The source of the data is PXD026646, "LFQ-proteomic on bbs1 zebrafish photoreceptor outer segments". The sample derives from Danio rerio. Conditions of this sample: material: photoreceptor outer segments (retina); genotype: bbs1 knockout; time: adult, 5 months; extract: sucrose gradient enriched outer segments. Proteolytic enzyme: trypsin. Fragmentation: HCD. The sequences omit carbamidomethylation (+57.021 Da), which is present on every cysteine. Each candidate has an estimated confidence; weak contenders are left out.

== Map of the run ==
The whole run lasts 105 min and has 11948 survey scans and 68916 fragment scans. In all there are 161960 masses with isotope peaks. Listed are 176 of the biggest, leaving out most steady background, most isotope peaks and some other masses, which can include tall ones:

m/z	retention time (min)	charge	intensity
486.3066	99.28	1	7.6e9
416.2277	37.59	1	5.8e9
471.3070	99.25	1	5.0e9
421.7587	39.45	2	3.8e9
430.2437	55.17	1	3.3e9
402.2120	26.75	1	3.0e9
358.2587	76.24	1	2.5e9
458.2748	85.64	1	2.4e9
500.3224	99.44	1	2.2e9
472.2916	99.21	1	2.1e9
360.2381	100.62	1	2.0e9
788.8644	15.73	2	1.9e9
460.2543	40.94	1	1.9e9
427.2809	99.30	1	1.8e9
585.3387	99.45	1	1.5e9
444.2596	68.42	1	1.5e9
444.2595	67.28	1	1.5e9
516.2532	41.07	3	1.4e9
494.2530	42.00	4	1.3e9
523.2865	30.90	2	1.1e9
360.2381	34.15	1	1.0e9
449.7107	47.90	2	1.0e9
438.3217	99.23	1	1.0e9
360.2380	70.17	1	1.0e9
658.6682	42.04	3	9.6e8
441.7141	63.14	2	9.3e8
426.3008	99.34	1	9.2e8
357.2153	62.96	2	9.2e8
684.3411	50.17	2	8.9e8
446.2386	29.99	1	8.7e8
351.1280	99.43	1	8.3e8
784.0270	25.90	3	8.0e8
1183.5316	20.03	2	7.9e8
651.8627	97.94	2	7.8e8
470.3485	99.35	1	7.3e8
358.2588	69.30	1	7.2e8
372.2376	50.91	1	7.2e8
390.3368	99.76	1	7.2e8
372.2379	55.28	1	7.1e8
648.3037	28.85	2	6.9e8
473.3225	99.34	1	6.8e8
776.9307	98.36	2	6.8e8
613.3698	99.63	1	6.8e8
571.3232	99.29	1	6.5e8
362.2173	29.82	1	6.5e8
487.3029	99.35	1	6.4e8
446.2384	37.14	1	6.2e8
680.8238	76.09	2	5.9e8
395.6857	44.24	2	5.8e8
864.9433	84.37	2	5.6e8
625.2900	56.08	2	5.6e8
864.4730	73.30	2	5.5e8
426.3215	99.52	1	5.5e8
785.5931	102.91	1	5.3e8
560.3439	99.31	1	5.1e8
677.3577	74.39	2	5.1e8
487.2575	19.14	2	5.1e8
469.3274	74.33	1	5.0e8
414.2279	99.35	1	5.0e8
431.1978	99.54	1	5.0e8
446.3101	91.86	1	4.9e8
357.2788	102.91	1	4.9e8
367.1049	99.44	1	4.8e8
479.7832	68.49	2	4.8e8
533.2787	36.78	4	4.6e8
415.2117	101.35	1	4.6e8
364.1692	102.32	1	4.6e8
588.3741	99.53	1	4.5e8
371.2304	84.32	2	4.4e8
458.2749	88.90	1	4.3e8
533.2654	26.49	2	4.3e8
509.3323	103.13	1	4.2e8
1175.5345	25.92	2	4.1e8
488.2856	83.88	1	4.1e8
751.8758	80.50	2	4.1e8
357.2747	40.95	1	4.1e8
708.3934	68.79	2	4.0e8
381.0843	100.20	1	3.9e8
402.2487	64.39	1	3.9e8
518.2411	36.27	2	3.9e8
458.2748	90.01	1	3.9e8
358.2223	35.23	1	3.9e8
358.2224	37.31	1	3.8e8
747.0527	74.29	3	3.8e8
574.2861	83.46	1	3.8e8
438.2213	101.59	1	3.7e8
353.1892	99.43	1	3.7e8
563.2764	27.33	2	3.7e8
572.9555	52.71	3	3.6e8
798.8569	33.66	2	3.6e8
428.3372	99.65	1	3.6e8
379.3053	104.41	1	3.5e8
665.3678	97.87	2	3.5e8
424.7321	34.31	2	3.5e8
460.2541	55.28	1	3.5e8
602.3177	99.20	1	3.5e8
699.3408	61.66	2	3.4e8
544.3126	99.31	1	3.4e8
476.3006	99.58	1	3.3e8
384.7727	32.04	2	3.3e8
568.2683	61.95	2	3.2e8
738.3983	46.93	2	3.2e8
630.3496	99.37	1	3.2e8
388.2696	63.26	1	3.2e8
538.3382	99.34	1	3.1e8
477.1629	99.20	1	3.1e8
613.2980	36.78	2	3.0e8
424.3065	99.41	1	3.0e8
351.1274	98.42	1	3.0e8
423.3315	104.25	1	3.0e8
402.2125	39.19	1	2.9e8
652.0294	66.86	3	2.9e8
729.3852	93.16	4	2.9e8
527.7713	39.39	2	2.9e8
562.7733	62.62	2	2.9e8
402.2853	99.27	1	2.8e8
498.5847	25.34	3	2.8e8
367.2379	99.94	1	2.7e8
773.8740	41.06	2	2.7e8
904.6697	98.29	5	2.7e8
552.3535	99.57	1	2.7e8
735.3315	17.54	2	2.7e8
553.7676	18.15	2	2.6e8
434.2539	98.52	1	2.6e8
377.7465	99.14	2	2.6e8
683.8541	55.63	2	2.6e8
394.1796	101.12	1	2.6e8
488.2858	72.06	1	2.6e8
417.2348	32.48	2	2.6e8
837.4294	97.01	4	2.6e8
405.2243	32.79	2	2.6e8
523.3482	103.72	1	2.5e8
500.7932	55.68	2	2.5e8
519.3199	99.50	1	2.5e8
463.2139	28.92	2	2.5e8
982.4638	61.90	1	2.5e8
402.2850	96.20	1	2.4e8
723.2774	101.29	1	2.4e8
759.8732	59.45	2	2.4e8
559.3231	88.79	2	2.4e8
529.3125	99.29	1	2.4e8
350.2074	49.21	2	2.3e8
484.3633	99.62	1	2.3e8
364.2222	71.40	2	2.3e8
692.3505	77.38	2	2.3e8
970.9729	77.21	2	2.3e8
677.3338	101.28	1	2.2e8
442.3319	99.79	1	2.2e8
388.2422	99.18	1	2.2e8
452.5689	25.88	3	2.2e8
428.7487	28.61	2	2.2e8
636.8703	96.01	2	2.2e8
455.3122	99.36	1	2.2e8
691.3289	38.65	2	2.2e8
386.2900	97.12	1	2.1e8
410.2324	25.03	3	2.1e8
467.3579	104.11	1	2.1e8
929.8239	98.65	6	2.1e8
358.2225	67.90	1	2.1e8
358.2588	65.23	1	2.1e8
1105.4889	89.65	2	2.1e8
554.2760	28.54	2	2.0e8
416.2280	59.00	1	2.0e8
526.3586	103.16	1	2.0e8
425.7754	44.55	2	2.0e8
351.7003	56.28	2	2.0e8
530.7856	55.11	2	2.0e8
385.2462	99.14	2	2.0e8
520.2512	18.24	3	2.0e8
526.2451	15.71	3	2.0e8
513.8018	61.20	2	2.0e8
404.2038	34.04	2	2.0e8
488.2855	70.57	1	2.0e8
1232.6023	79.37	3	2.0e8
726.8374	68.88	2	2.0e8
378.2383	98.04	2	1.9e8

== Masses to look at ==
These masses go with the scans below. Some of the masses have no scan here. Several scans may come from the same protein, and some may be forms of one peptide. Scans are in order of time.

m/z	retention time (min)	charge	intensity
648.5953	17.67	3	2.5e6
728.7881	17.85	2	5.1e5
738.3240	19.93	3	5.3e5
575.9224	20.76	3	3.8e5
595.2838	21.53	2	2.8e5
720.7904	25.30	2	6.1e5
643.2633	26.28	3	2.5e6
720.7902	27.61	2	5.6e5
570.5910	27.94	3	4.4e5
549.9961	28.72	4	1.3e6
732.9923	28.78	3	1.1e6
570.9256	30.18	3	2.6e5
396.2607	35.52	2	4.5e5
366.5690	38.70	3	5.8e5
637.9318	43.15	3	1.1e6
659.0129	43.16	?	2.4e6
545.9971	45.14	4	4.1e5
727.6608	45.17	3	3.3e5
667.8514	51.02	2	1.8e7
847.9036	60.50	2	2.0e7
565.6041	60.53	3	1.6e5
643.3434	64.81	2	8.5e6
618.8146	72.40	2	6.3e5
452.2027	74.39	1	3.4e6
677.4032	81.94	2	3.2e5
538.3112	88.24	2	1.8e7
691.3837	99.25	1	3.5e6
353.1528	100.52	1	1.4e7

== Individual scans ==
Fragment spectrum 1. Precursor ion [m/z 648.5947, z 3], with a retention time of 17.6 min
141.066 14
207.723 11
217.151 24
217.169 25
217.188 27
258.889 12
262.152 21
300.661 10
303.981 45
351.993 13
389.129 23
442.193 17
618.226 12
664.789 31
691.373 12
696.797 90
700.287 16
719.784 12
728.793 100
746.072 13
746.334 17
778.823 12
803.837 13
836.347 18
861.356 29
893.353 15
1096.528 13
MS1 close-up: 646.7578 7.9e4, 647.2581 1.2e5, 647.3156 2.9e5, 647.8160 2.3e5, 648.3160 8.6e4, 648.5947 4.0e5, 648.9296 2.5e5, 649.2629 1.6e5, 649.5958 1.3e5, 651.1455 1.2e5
Candidate: GTDDVGADM[+15.9949]QEM[+15.9949]RDESR
Reliability: 0.90
Peaks accounted for: [(262.152, "y_2"), (700.287, "y_11(2+)"), (728.793, "y_12(2+)"), (893.353, "y_15(2+)"), (389.129, "b_4"), (719.784, "b_13(2+)"), (696.797, "y_12-CH4SO(2+)"), (861.356, "y_15-CH4SO(2+)"), (141.066, "b_2-H2O")]

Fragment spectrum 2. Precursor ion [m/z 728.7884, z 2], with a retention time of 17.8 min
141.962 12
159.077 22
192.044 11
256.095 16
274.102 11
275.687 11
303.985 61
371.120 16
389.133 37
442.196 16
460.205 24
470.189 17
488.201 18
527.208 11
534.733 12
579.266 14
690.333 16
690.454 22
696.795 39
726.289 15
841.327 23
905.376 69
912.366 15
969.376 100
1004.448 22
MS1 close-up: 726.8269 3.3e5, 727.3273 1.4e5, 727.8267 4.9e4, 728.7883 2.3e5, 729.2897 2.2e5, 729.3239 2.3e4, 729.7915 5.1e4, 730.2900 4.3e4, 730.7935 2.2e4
Candidate: GTDDVGADM[+15.9949]QEM[+15.9949]R
Reliability: 0.99
Peaks accounted for: [(579.266, "y_4"), (726.289, "y_5"), (841.327, "y_6"), (912.366, "y_7"), (969.376, "y_8"), (534.733, "y_9(2+)"), (159.077, "b_2"), (274.102, "b_3"), (389.133, "b_4"), (488.201, "b_5"), (1004.448, "y_9-CH4SO"), (256.095, "b_3-H2O"), (371.120, "b_4-H2O"), (470.189, "b_5-H2O"), (527.208, "b_6-H2O"), (460.205, "a_5"), (696.795, "precursor-CH4SO(2+)")]

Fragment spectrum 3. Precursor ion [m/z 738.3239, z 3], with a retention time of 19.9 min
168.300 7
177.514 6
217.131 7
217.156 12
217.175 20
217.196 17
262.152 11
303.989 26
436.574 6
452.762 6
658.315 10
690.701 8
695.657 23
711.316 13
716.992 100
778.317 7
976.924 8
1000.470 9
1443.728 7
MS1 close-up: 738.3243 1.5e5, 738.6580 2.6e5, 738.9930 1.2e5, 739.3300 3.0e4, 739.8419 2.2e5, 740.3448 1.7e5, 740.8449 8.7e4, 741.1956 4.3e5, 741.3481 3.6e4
Candidate: LRGTDDVGADM[+15.9949]QEM[+15.9949]RDESR
Reliability: 0.60
Peaks accounted for: [(262.152, "y_2"), (778.317, "y_13(2+)"), (658.315, "b_6"), (1000.470, "b_10"), (716.992, "precursor-CH4SO(3+)")]

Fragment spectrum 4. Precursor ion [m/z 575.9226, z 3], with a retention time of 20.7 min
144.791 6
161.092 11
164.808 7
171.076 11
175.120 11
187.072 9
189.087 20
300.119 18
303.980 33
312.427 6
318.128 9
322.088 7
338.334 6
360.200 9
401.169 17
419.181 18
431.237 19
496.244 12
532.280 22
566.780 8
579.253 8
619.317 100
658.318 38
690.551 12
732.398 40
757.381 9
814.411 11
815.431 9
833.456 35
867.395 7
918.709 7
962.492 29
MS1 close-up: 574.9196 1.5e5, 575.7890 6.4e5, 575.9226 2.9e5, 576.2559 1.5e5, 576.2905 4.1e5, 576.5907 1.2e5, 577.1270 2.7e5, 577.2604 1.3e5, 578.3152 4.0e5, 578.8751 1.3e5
Compared with scan 2, this peptide measures about 269.18 Da heavier. The peaks in common include scan 2's y_4. Moved by the same mass: that scan's b_4 to 658.318 (b_6 here), b_5 to 757.381 (b_7 here).
Candidate: LRGTDDVGADM[+15.9949]QEM[+15.9949]R
Reliability: 0.90
Peaks accounted for: [(175.120, "y_1"), (579.253, "y_4"), (658.318, "b_6"), (757.381, "b_7"), (814.411, "b_8")]

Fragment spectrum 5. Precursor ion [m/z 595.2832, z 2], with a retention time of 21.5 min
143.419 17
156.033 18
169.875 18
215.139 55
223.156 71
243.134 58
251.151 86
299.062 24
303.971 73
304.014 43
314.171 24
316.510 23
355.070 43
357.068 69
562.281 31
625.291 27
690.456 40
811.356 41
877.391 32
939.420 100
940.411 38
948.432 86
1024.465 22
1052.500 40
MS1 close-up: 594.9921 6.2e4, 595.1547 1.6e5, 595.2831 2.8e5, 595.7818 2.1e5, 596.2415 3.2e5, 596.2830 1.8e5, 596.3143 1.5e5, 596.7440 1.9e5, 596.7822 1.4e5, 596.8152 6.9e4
Candidate: HLQADEYASR
Reliability: 0.90
Peaks accounted for: [(625.291, "y_5"), (811.356, "y_7"), (939.420, "y_8"), (1052.500, "y_9"), (251.151, "b_2"), (223.156, "a_2")]

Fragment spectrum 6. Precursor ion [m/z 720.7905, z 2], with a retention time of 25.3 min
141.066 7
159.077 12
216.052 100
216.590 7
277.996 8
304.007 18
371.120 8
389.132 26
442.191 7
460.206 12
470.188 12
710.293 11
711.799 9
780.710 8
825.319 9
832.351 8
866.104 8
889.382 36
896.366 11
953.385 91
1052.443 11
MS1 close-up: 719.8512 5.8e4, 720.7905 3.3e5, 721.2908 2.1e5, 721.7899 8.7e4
Against scan 2, this peptide measures about 16.00 Da lighter. The peaks in common include scan 2's b_2 and b_4. Moved by the same mass: scan 2's y_5 to 710.293, y_6 to 825.319, y_7 to 896.366, y_8 to 953.385.
Candidate: GTDDVGADMQEM[+15.9949]R
Reliability: 0.55
Could also be: GTDDVGADM[+15.9949]QEMR, 0.45
Positional isomers that this scan does not fully resolve.
Peaks accounted for under the best match: [(710.293, "y_5"), (825.319, "y_6"), (896.366, "y_7"), (953.385, "y_8"), (1052.443, "y_9"), (159.077, "b_2"), (389.132, "b_4"), (889.382, "y_8-CH4SO"), (141.066, "b_2-H2O"), (371.120, "b_4-H2O"), (470.188, "b_5-H2O"), (711.799, "precursor-H2O(2+)")]

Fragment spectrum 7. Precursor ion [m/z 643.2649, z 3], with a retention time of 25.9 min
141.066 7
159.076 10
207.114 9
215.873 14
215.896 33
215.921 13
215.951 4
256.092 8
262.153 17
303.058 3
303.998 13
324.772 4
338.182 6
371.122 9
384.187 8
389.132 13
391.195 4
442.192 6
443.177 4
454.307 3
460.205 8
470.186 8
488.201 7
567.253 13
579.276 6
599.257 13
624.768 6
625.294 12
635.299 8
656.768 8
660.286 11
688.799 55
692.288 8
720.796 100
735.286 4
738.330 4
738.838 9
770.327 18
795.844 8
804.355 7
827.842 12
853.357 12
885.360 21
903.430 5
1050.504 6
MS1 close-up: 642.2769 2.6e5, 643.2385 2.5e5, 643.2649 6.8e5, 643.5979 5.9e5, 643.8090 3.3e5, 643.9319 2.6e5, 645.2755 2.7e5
Compared with scan 1, this peptide measures about 15.99 Da lighter. Recurring here: that scan's b_4 and y_2. Moved by the same mass, divided by the ion's charge: scan 1's y_11(2+) to 692.288, y_12(2+) to 720.796, y_15(2+) to 885.360.
Candidate: GTDDVGADM[+15.9949]QEMRDESR
Reliability: 0.55
Could also be: GTDDVGADMQEM[+15.9949]RDESR, 0.40
Positional isomers that this scan does not fully resolve.
Peaks accounted for under the best match: [(262.153, "y_2"), (391.195, "y_3"), (599.257, "y_9(2+)"), (656.768, "y_10(2+)"), (692.288, "y_11(2+)"), (720.796, "y_12(2+)"), (770.327, "y_13(2+)"), (827.842, "y_14(2+)"), (885.360, "y_15(2+)"), (159.076, "b_2"), (389.132, "b_4"), (488.201, "b_5"), (567.253, "y_9-CH4SO(2+)"), (624.768, "y_10-CH4SO(2+)"), (660.286, "y_11-CH4SO(2+)"), (688.799, "y_12-CH4SO(2+)"), (738.330, "y_13-CH4SO(2+)"), (795.844, "y_14-CH4SO(2+)"), (853.357, "y_15-CH4SO(2+)"), (141.066, "b_2-H2O"), (256.092, "b_3-H2O"), (371.122, "b_4-H2O"), (470.186, "b_5-H2O"), (460.205, "a_5")]

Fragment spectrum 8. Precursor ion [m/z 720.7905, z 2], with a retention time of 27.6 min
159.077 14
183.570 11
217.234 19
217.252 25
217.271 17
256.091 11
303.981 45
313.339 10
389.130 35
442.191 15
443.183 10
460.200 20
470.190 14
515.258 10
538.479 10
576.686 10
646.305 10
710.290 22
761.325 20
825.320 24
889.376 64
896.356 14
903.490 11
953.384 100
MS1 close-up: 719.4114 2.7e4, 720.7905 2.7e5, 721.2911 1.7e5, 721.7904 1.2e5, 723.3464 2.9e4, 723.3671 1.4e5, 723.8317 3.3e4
Compared with scan 2, this peptide measures about 16.00 Da lighter. Shared peaks include that scan's b_2 and b_4. Shifted by that mass: scan 2's y_5 to 710.290, y_6 to 825.320, y_7 to 896.356, y_8 to 953.384.
Candidate: GTDDVGADMQEM[+15.9949]R
Reliability: 0.60
Could also be: GTDDVGADM[+15.9949]QEMR, 0.40
Positional isomers that this scan does not fully resolve.
Peaks accounted for under the best match: [(710.290, "y_5"), (825.320, "y_6"), (896.356, "y_7"), (953.384, "y_8"), (159.077, "b_2"), (389.130, "b_4"), (515.258, "y_4-CH4SO"), (761.325, "y_6-CH4SO"), (889.376, "y_8-CH4SO"), (256.091, "b_3-H2O"), (470.190, "b_5-H2O")]

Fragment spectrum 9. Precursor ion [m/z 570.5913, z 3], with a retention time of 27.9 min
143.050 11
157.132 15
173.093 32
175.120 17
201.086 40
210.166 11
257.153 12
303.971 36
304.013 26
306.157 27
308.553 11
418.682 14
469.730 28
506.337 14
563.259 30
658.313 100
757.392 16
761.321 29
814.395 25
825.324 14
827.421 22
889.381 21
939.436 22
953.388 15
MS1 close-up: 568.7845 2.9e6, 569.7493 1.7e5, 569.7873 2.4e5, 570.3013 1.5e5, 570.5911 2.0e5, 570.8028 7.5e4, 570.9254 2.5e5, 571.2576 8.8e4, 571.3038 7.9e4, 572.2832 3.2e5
Against scan 4, the neutral mass is about 15.99 Da lighter. Shared peaks include scan 4's b_6, b_7, b_8 and y_1. Moved by the same mass: scan 4's y_4 to 563.259.
Candidate: LRGTDDVGADM[+15.9949]QEMR
Reliability: 0.95
Peaks accounted for: [(175.120, "y_1"), (306.157, "y_2"), (563.259, "y_4"), (825.324, "y_6"), (953.388, "y_8"), (658.313, "b_6"), (757.392, "b_7"), (814.395, "b_8"), (761.321, "y_6-CH4SO"), (889.381, "y_8-CH4SO")]

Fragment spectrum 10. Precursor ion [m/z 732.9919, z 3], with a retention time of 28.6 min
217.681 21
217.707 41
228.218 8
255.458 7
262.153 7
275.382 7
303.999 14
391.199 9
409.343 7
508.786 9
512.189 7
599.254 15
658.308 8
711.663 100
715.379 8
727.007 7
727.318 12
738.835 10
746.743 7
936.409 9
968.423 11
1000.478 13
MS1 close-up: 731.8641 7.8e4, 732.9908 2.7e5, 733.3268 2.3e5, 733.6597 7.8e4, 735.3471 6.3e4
Candidate: LRGTDDVGADM[+15.9949]QEMRDESR
Reliability: 0.30
Could also be: LRGTDDVGADMQEM[+15.9949]RDESR, 0.30
Positional isomers that this scan does not fully resolve.
Peaks accounted for under the best match: [(262.153, "y_2"), (391.199, "y_3"), (599.254, "y_9(2+)"), (658.308, "b_6"), (1000.478, "b_10"), (968.423, "b_17(2+)"), (711.663, "precursor-CH4SO(3+)"), (727.007, "precursor-H2O(3+)"), (727.318, "precursor-NH3(3+)")]

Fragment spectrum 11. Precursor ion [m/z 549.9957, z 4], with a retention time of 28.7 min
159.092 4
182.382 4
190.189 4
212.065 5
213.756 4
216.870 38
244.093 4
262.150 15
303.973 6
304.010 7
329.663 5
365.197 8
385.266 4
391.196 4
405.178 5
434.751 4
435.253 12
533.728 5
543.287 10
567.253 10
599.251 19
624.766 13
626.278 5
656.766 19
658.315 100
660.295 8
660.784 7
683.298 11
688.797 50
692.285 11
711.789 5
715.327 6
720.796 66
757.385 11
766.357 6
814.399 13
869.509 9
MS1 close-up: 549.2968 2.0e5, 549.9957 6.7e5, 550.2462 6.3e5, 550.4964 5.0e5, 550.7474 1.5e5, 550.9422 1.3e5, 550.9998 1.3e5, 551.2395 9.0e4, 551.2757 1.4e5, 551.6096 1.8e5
Against scan 4, the neutral mass is about 471.21 Da heavier. Recurring here: scan 4's b_6, b_7 and b_8.
Candidate: LRGTDDVGADMQEM[+15.9949]RDESR
Reliability: 0.80
Could also be: LRGTDDVGADM[+15.9949]QEMRDESR, 0.20
Positional isomers that this scan does not fully resolve.
Peaks accounted for under the best match: [(262.150, "y_2"), (391.196, "y_3"), (405.178, "y_6(2+)"), (533.728, "y_8(2+)"), (599.251, "y_9(2+)"), (656.766, "y_10(2+)"), (692.285, "y_11(2+)"), (720.796, "y_12(2+)"), (543.287, "b_5"), (658.315, "b_6"), (329.663, "b_6(2+)"), (757.385, "b_7"), (814.399, "b_8"), (567.253, "y_9-CH4SO(2+)"), (624.766, "y_10-CH4SO(2+)"), (688.797, "y_12-CH4SO(2+)"), (711.789, "y_12-H2O(2+)"), (244.093, "internal GAD")]

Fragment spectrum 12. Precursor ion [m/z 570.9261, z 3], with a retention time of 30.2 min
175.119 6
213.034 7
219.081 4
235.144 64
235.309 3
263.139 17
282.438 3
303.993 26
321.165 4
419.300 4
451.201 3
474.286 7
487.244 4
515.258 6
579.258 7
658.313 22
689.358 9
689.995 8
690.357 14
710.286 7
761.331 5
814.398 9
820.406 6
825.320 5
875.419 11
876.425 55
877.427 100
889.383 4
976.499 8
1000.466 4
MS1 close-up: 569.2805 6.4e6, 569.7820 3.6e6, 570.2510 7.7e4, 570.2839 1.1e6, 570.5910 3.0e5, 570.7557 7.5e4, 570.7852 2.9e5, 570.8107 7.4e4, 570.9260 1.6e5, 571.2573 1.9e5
Candidate: LRGTDDVGADMQEM[+15.9949]R as its M+1 isotope
Reliability: 0.95
Peaks accounted for: [(175.119, "y_1"), (451.201, "y_3"), (579.258, "y_4"), (710.286, "y_5"), (825.320, "y_6"), (658.313, "b_6"), (814.398, "b_8"), (1000.466, "b_10"), (515.258, "y_4-CH4SO"), (889.383, "y_8-CH4SO"), (263.139, "b_5-H2O(2+)")]

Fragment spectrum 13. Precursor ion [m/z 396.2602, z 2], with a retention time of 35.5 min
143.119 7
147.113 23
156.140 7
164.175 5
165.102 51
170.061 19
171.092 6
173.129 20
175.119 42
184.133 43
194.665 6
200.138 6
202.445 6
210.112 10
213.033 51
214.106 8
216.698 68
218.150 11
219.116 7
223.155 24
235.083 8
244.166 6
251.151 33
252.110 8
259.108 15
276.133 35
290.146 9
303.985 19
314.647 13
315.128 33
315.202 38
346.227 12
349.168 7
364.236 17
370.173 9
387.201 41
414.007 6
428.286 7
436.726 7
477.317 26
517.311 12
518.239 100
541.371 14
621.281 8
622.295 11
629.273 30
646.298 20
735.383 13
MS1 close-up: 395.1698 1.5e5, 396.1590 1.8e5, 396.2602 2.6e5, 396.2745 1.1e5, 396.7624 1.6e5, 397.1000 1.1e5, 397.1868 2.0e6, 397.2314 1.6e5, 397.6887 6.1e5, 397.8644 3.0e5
Candidate: HLLLPAK
Reliability: 0.98
Peaks accounted for: [(147.113, "y_1"), (218.150, "y_2"), (315.202, "y_3"), (428.286, "y_4"), (541.371, "y_5"), (251.151, "b_2"), (364.236, "b_3"), (477.317, "b_4"), (200.138, "y_2-H2O"), (346.227, "b_3-H2O"), (223.155, "a_2")]

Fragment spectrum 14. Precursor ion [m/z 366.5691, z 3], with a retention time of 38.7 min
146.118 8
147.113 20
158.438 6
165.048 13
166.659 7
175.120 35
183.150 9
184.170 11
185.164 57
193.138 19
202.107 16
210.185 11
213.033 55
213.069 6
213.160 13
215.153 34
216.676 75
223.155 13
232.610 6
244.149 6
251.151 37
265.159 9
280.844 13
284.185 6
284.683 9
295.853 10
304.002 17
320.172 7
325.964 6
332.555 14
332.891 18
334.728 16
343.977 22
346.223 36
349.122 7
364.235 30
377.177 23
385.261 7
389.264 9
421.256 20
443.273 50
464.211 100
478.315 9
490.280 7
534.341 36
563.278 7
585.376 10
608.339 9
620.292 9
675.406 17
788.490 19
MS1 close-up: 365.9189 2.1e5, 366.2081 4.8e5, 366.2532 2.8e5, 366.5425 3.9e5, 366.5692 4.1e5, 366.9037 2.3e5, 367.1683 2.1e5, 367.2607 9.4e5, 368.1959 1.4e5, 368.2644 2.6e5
Candidate: IVPLELKTGK
Reliability: 0.60
Peaks accounted for: [(147.113, "y_1"), (675.406, "y_6"), (788.490, "y_7"), (443.273, "y_8(2+)"), (295.853, "y_8(3+)"), (213.160, "b_2"), (185.164, "a_2")]

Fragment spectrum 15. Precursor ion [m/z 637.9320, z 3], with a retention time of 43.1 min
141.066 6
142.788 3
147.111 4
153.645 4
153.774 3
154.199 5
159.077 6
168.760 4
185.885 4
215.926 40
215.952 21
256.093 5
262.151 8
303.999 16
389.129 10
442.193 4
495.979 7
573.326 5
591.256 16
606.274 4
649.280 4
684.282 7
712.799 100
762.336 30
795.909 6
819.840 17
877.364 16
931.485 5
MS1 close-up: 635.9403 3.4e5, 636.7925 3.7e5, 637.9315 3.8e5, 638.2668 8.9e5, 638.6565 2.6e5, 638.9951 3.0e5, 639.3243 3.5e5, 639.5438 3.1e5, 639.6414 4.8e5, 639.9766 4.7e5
Compared with scan 1, the neutral mass is about 31.99 Da lighter. Shared peaks include scan 1's b_4 and y_2. Shifted by that mass, divided by the ion's charge: that scan's y_11(2+) to 684.282, y_12(2+) to 712.799, y_15(2+) to 877.364.
Candidate: GTDDVGADMQEMRDESR
Reliability: 0.90
Peaks accounted for: [(262.151, "y_2"), (591.256, "y_9(2+)"), (684.282, "y_11(2+)"), (712.799, "y_12(2+)"), (762.336, "y_13(2+)"), (819.840, "y_14(2+)"), (877.364, "y_15(2+)"), (159.077, "b_2"), (389.129, "b_4"), (141.066, "b_2-H2O"), (256.093, "b_3-H2O")]

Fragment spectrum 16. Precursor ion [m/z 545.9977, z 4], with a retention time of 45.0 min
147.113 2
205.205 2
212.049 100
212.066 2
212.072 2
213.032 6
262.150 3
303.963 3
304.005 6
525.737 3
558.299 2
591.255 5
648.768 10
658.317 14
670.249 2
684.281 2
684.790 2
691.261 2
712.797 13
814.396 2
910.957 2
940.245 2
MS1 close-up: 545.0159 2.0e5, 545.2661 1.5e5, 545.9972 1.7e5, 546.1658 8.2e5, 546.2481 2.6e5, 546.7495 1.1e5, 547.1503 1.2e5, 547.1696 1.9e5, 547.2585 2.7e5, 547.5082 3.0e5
Against scan 15, this peptide measures about 269.19 Da heavier. Recurring here: that scan's y_2, y_9(2+), y_11(2+) and y_12(2+). Shifted by that mass: that scan's b_4 to 658.317 (b_6 here).
Candidate: LRGTDDVGADMQEMRDESR
Reliability: 0.90
Peaks accounted for: [(262.150, "y_2"), (525.737, "y_8(2+)"), (591.255, "y_9(2+)"), (648.768, "y_10(2+)"), (684.281, "y_11(2+)"), (712.797, "y_12(2+)"), (658.317, "b_6"), (814.396, "b_8")]

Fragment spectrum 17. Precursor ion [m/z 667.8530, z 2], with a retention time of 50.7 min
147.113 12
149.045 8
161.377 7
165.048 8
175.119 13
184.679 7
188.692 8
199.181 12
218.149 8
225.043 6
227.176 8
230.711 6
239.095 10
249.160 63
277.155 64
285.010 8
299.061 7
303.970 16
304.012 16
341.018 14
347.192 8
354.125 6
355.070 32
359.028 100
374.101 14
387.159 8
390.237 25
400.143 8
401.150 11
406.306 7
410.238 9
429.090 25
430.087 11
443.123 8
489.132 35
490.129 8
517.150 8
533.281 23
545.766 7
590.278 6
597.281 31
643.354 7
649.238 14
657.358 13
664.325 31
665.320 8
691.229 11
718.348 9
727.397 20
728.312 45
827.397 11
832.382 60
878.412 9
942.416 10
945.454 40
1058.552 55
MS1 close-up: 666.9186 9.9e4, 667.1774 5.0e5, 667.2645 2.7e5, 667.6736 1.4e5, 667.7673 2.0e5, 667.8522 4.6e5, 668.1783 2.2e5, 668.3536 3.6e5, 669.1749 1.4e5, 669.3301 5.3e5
Candidate: YLLINQNEEAK
Reliability: 0.99
Peaks accounted for: [(147.113, "y_1"), (218.149, "y_2"), (347.192, "y_3"), (590.278, "y_5"), (718.348, "y_6"), (832.382, "y_7"), (945.454, "y_8"), (1058.552, "y_9"), (277.155, "b_2"), (390.237, "b_3"), (249.160, "a_2")]

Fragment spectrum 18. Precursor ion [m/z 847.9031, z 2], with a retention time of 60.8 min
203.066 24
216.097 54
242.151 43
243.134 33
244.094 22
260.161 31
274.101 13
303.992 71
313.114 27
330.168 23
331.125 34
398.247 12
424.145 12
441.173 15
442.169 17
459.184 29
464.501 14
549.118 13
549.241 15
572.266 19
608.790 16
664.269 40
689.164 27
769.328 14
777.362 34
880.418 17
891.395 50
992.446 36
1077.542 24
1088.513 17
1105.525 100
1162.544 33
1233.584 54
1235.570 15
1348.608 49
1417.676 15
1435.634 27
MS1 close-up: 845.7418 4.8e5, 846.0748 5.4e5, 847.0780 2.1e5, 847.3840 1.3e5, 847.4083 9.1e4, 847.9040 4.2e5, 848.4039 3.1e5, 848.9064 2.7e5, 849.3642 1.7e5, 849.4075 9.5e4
Candidate: YNRDDLNTLGADSQL
Reliability: 0.99
Peaks accounted for: [(260.161, "y_2"), (1417.676, "y_13"), (549.241, "b_4"), (664.269, "b_5"), (777.362, "b_6"), (891.395, "b_7"), (992.446, "b_8"), (1105.525, "b_9"), (1162.544, "b_10"), (1233.584, "b_11"), (1348.608, "b_12"), (1435.634, "b_13"), (242.151, "y_2-H2O"), (243.134, "y_2-NH3"), (330.168, "y_3-NH3"), (572.266, "y_6-H2O"), (1088.513, "b_9-NH3"), (608.790, "b_11-NH3(2+)"), (203.066, "internal DS"), (216.097, "internal NT"), (244.094, "internal GAD"), (274.101, "internal ADS"), (313.114, "internal DSQ-H2O"), (331.125, "internal DSQ")]

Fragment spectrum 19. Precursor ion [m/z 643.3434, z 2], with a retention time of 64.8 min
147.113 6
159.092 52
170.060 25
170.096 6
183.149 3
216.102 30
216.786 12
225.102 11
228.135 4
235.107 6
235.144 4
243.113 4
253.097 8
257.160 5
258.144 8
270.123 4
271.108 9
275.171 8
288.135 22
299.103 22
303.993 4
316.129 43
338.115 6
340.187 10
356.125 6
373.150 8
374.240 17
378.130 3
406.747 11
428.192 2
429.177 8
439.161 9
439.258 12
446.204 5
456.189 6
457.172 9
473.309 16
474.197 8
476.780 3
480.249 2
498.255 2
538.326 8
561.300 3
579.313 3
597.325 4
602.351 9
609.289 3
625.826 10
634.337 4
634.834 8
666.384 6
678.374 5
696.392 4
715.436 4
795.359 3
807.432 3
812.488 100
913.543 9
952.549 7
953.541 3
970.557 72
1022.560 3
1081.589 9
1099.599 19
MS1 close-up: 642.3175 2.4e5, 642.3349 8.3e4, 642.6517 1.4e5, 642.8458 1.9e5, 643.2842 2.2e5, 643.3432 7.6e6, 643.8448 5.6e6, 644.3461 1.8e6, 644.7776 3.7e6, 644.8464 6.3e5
Candidate: WEGTPLEVVQK
Reliability: 0.99
Peaks accounted for: [(147.113, "y_1"), (275.171, "y_2"), (374.240, "y_3"), (473.309, "y_4"), (602.351, "y_5"), (715.436, "y_6"), (812.488, "y_7"), (406.747, "y_7(2+)"), (913.543, "y_8"), (970.557, "y_9"), (1099.599, "y_10"), (316.129, "b_2"), (373.150, "b_3"), (474.197, "b_4"), (257.160, "y_2-H2O"), (258.144, "y_2-NH3"), (952.549, "y_9-H2O"), (476.780, "y_9-H2O(2+)"), (1081.589, "y_10-H2O"), (456.189, "b_4-H2O"), (288.135, "a_2"), (446.204, "a_4"), (634.337, "precursor-H2O(2+)"), (634.834, "precursor-NH3(2+)"), (228.135, "internal VQ"), (340.187, "internal PLE"), (439.258, "internal PLEV"), (538.326, "internal PLEVV"), (666.384, "internal PLEVVQ"), (159.092, "imm. W")]

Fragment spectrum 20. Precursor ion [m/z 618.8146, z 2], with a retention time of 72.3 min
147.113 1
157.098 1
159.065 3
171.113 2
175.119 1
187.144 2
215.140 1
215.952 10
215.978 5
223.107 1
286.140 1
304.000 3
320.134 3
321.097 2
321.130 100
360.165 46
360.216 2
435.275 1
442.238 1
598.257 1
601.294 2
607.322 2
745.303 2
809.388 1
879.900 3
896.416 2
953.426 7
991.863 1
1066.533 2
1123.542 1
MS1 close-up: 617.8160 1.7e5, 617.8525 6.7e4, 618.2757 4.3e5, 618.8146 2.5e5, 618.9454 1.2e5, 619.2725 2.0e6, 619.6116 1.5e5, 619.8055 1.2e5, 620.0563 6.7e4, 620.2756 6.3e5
Candidate: LGLGSSDGDLFR
Reliability: 0.90
Peaks accounted for: [(175.119, "y_1"), (435.275, "y_3"), (607.322, "y_5"), (809.388, "y_7"), (896.416, "y_8"), (953.426, "y_9"), (1066.533, "y_10"), (1123.542, "y_11"), (171.113, "b_2")]

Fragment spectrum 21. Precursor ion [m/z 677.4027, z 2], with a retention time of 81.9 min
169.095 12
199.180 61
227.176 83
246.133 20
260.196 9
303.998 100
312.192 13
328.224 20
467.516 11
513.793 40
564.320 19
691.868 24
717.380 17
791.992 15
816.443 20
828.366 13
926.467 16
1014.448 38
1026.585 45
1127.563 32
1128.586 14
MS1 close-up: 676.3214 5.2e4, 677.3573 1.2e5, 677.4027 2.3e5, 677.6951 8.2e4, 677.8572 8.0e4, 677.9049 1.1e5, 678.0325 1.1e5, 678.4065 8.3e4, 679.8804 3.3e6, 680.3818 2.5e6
Candidate: IITPLVSLDTPGK
Reliability: 0.90
Peaks accounted for: [(717.380, "y_7"), (816.443, "y_8"), (1026.585, "y_10"), (513.793, "y_10(2+)"), (564.320, "y_11(2+)"), (227.176, "b_2"), (328.224, "b_3"), (199.180, "a_2"), (312.192, "internal ITP")]

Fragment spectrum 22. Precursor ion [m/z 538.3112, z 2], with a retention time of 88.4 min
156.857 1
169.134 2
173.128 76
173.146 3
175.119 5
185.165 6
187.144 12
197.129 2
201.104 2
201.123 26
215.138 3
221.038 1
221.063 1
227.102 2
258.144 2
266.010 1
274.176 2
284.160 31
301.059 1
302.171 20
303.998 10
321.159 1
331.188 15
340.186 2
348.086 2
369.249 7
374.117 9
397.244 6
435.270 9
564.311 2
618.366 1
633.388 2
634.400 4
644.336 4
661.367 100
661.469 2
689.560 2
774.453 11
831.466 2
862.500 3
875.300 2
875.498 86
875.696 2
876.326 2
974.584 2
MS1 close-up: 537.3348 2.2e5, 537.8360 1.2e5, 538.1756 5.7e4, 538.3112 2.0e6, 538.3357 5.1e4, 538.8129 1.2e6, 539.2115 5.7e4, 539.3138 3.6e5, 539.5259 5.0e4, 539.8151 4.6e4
Candidate: TVTIPELFR
Reliability: 0.99
Peaks accounted for: [(175.119, "y_1"), (435.270, "y_3"), (564.311, "y_4"), (661.367, "y_5"), (331.188, "y_5(2+)"), (774.453, "y_6"), (875.498, "y_7"), (201.123, "b_2"), (302.171, "b_3"), (644.336, "y_5-NH3"), (284.160, "b_3-H2O"), (397.244, "b_4-H2O"), (173.128, "a_2"), (274.176, "a_3"), (187.144, "internal TI-CO"), (197.129, "internal TI-H2O"), (215.138, "internal TI"), (227.102, "internal PE"), (340.186, "internal IPE")]

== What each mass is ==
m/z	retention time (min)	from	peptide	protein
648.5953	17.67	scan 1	GTDDVGADM[+15.9949]QEM[+15.9949]RDESR	slc2a1a
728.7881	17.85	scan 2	GTDDVGADM[+15.9949]QEM[+15.9949]R	slc2a1a
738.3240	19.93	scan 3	LRGTDDVGADM[+15.9949]QEM[+15.9949]RDESR (uncertain)	slc2a1a, if the peptide is right
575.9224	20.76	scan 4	LRGTDDVGADM[+15.9949]QEM[+15.9949]R	slc2a1a
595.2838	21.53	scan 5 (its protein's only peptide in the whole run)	HLQADEYASR	Synaptic vesicle glycoprotein 2C-like (A0AC58IC32) (rests on one peptide)
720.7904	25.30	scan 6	GTDDVGADMQEM[+15.9949]R (site uncertain)	slc2a1a
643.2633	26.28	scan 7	GTDDVGADM[+15.9949]QEMRDESR (site uncertain)	slc2a1a
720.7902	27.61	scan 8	GTDDVGADMQEM[+15.9949]R (site uncertain)	slc2a1a
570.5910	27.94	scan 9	LRGTDDVGADM[+15.9949]QEMR	slc2a1a
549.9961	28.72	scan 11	LRGTDDVGADMQEM[+15.9949]RDESR (site uncertain)	slc2a1a
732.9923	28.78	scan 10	LRGTDDVGADM[+15.9949]QEMRDESR (only a guess)	slc2a1a, if the peptide is right
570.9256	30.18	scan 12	LRGTDDVGADMQEM[+15.9949]R as its M+1 isotope	slc2a1a
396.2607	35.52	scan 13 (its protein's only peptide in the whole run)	HLLLPAK	camk1a (rests on one peptide)
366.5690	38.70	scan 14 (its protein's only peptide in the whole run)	IVPLELKTGK (uncertain)	dna2, if the peptide is right (rests on one peptide)
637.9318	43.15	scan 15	GTDDVGADMQEMRDESR	slc2a1a
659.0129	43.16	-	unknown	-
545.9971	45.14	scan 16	LRGTDDVGADMQEMRDESR	slc2a1a
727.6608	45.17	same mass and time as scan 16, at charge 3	LRGTDDVGADMQEMRDESR	slc2a1a
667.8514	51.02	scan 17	YLLINQNEEAK	slc2a1a
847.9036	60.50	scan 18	YNRDDLNTLGADSQL	slc2a1a
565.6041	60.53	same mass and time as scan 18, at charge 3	YNRDDLNTLGADSQL	slc2a1a
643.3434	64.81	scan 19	WEGTPLEVVQK	ndufb3
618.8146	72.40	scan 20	LGLGSSDGDLFR	dhrs13l1
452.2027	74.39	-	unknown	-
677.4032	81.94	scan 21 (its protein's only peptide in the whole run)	IITPLVSLDTPGK	glod4 (rests on one peptide)
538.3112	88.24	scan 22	TVTIPELFR	slc2a1a
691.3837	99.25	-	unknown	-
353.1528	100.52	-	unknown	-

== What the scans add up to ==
- Scans 1, 2, 4, 6, 7, 8, 9, 11, 12, 15, 16, 17, 18 and 22: 7 peptides of Facilitated glucose transporter 1 (slc2a1a, Q285P3). These scans cover residues 213-223, 231-249, 256-264 and 474-488 of its 488 residues. Scans 3 and 10 may belong here too.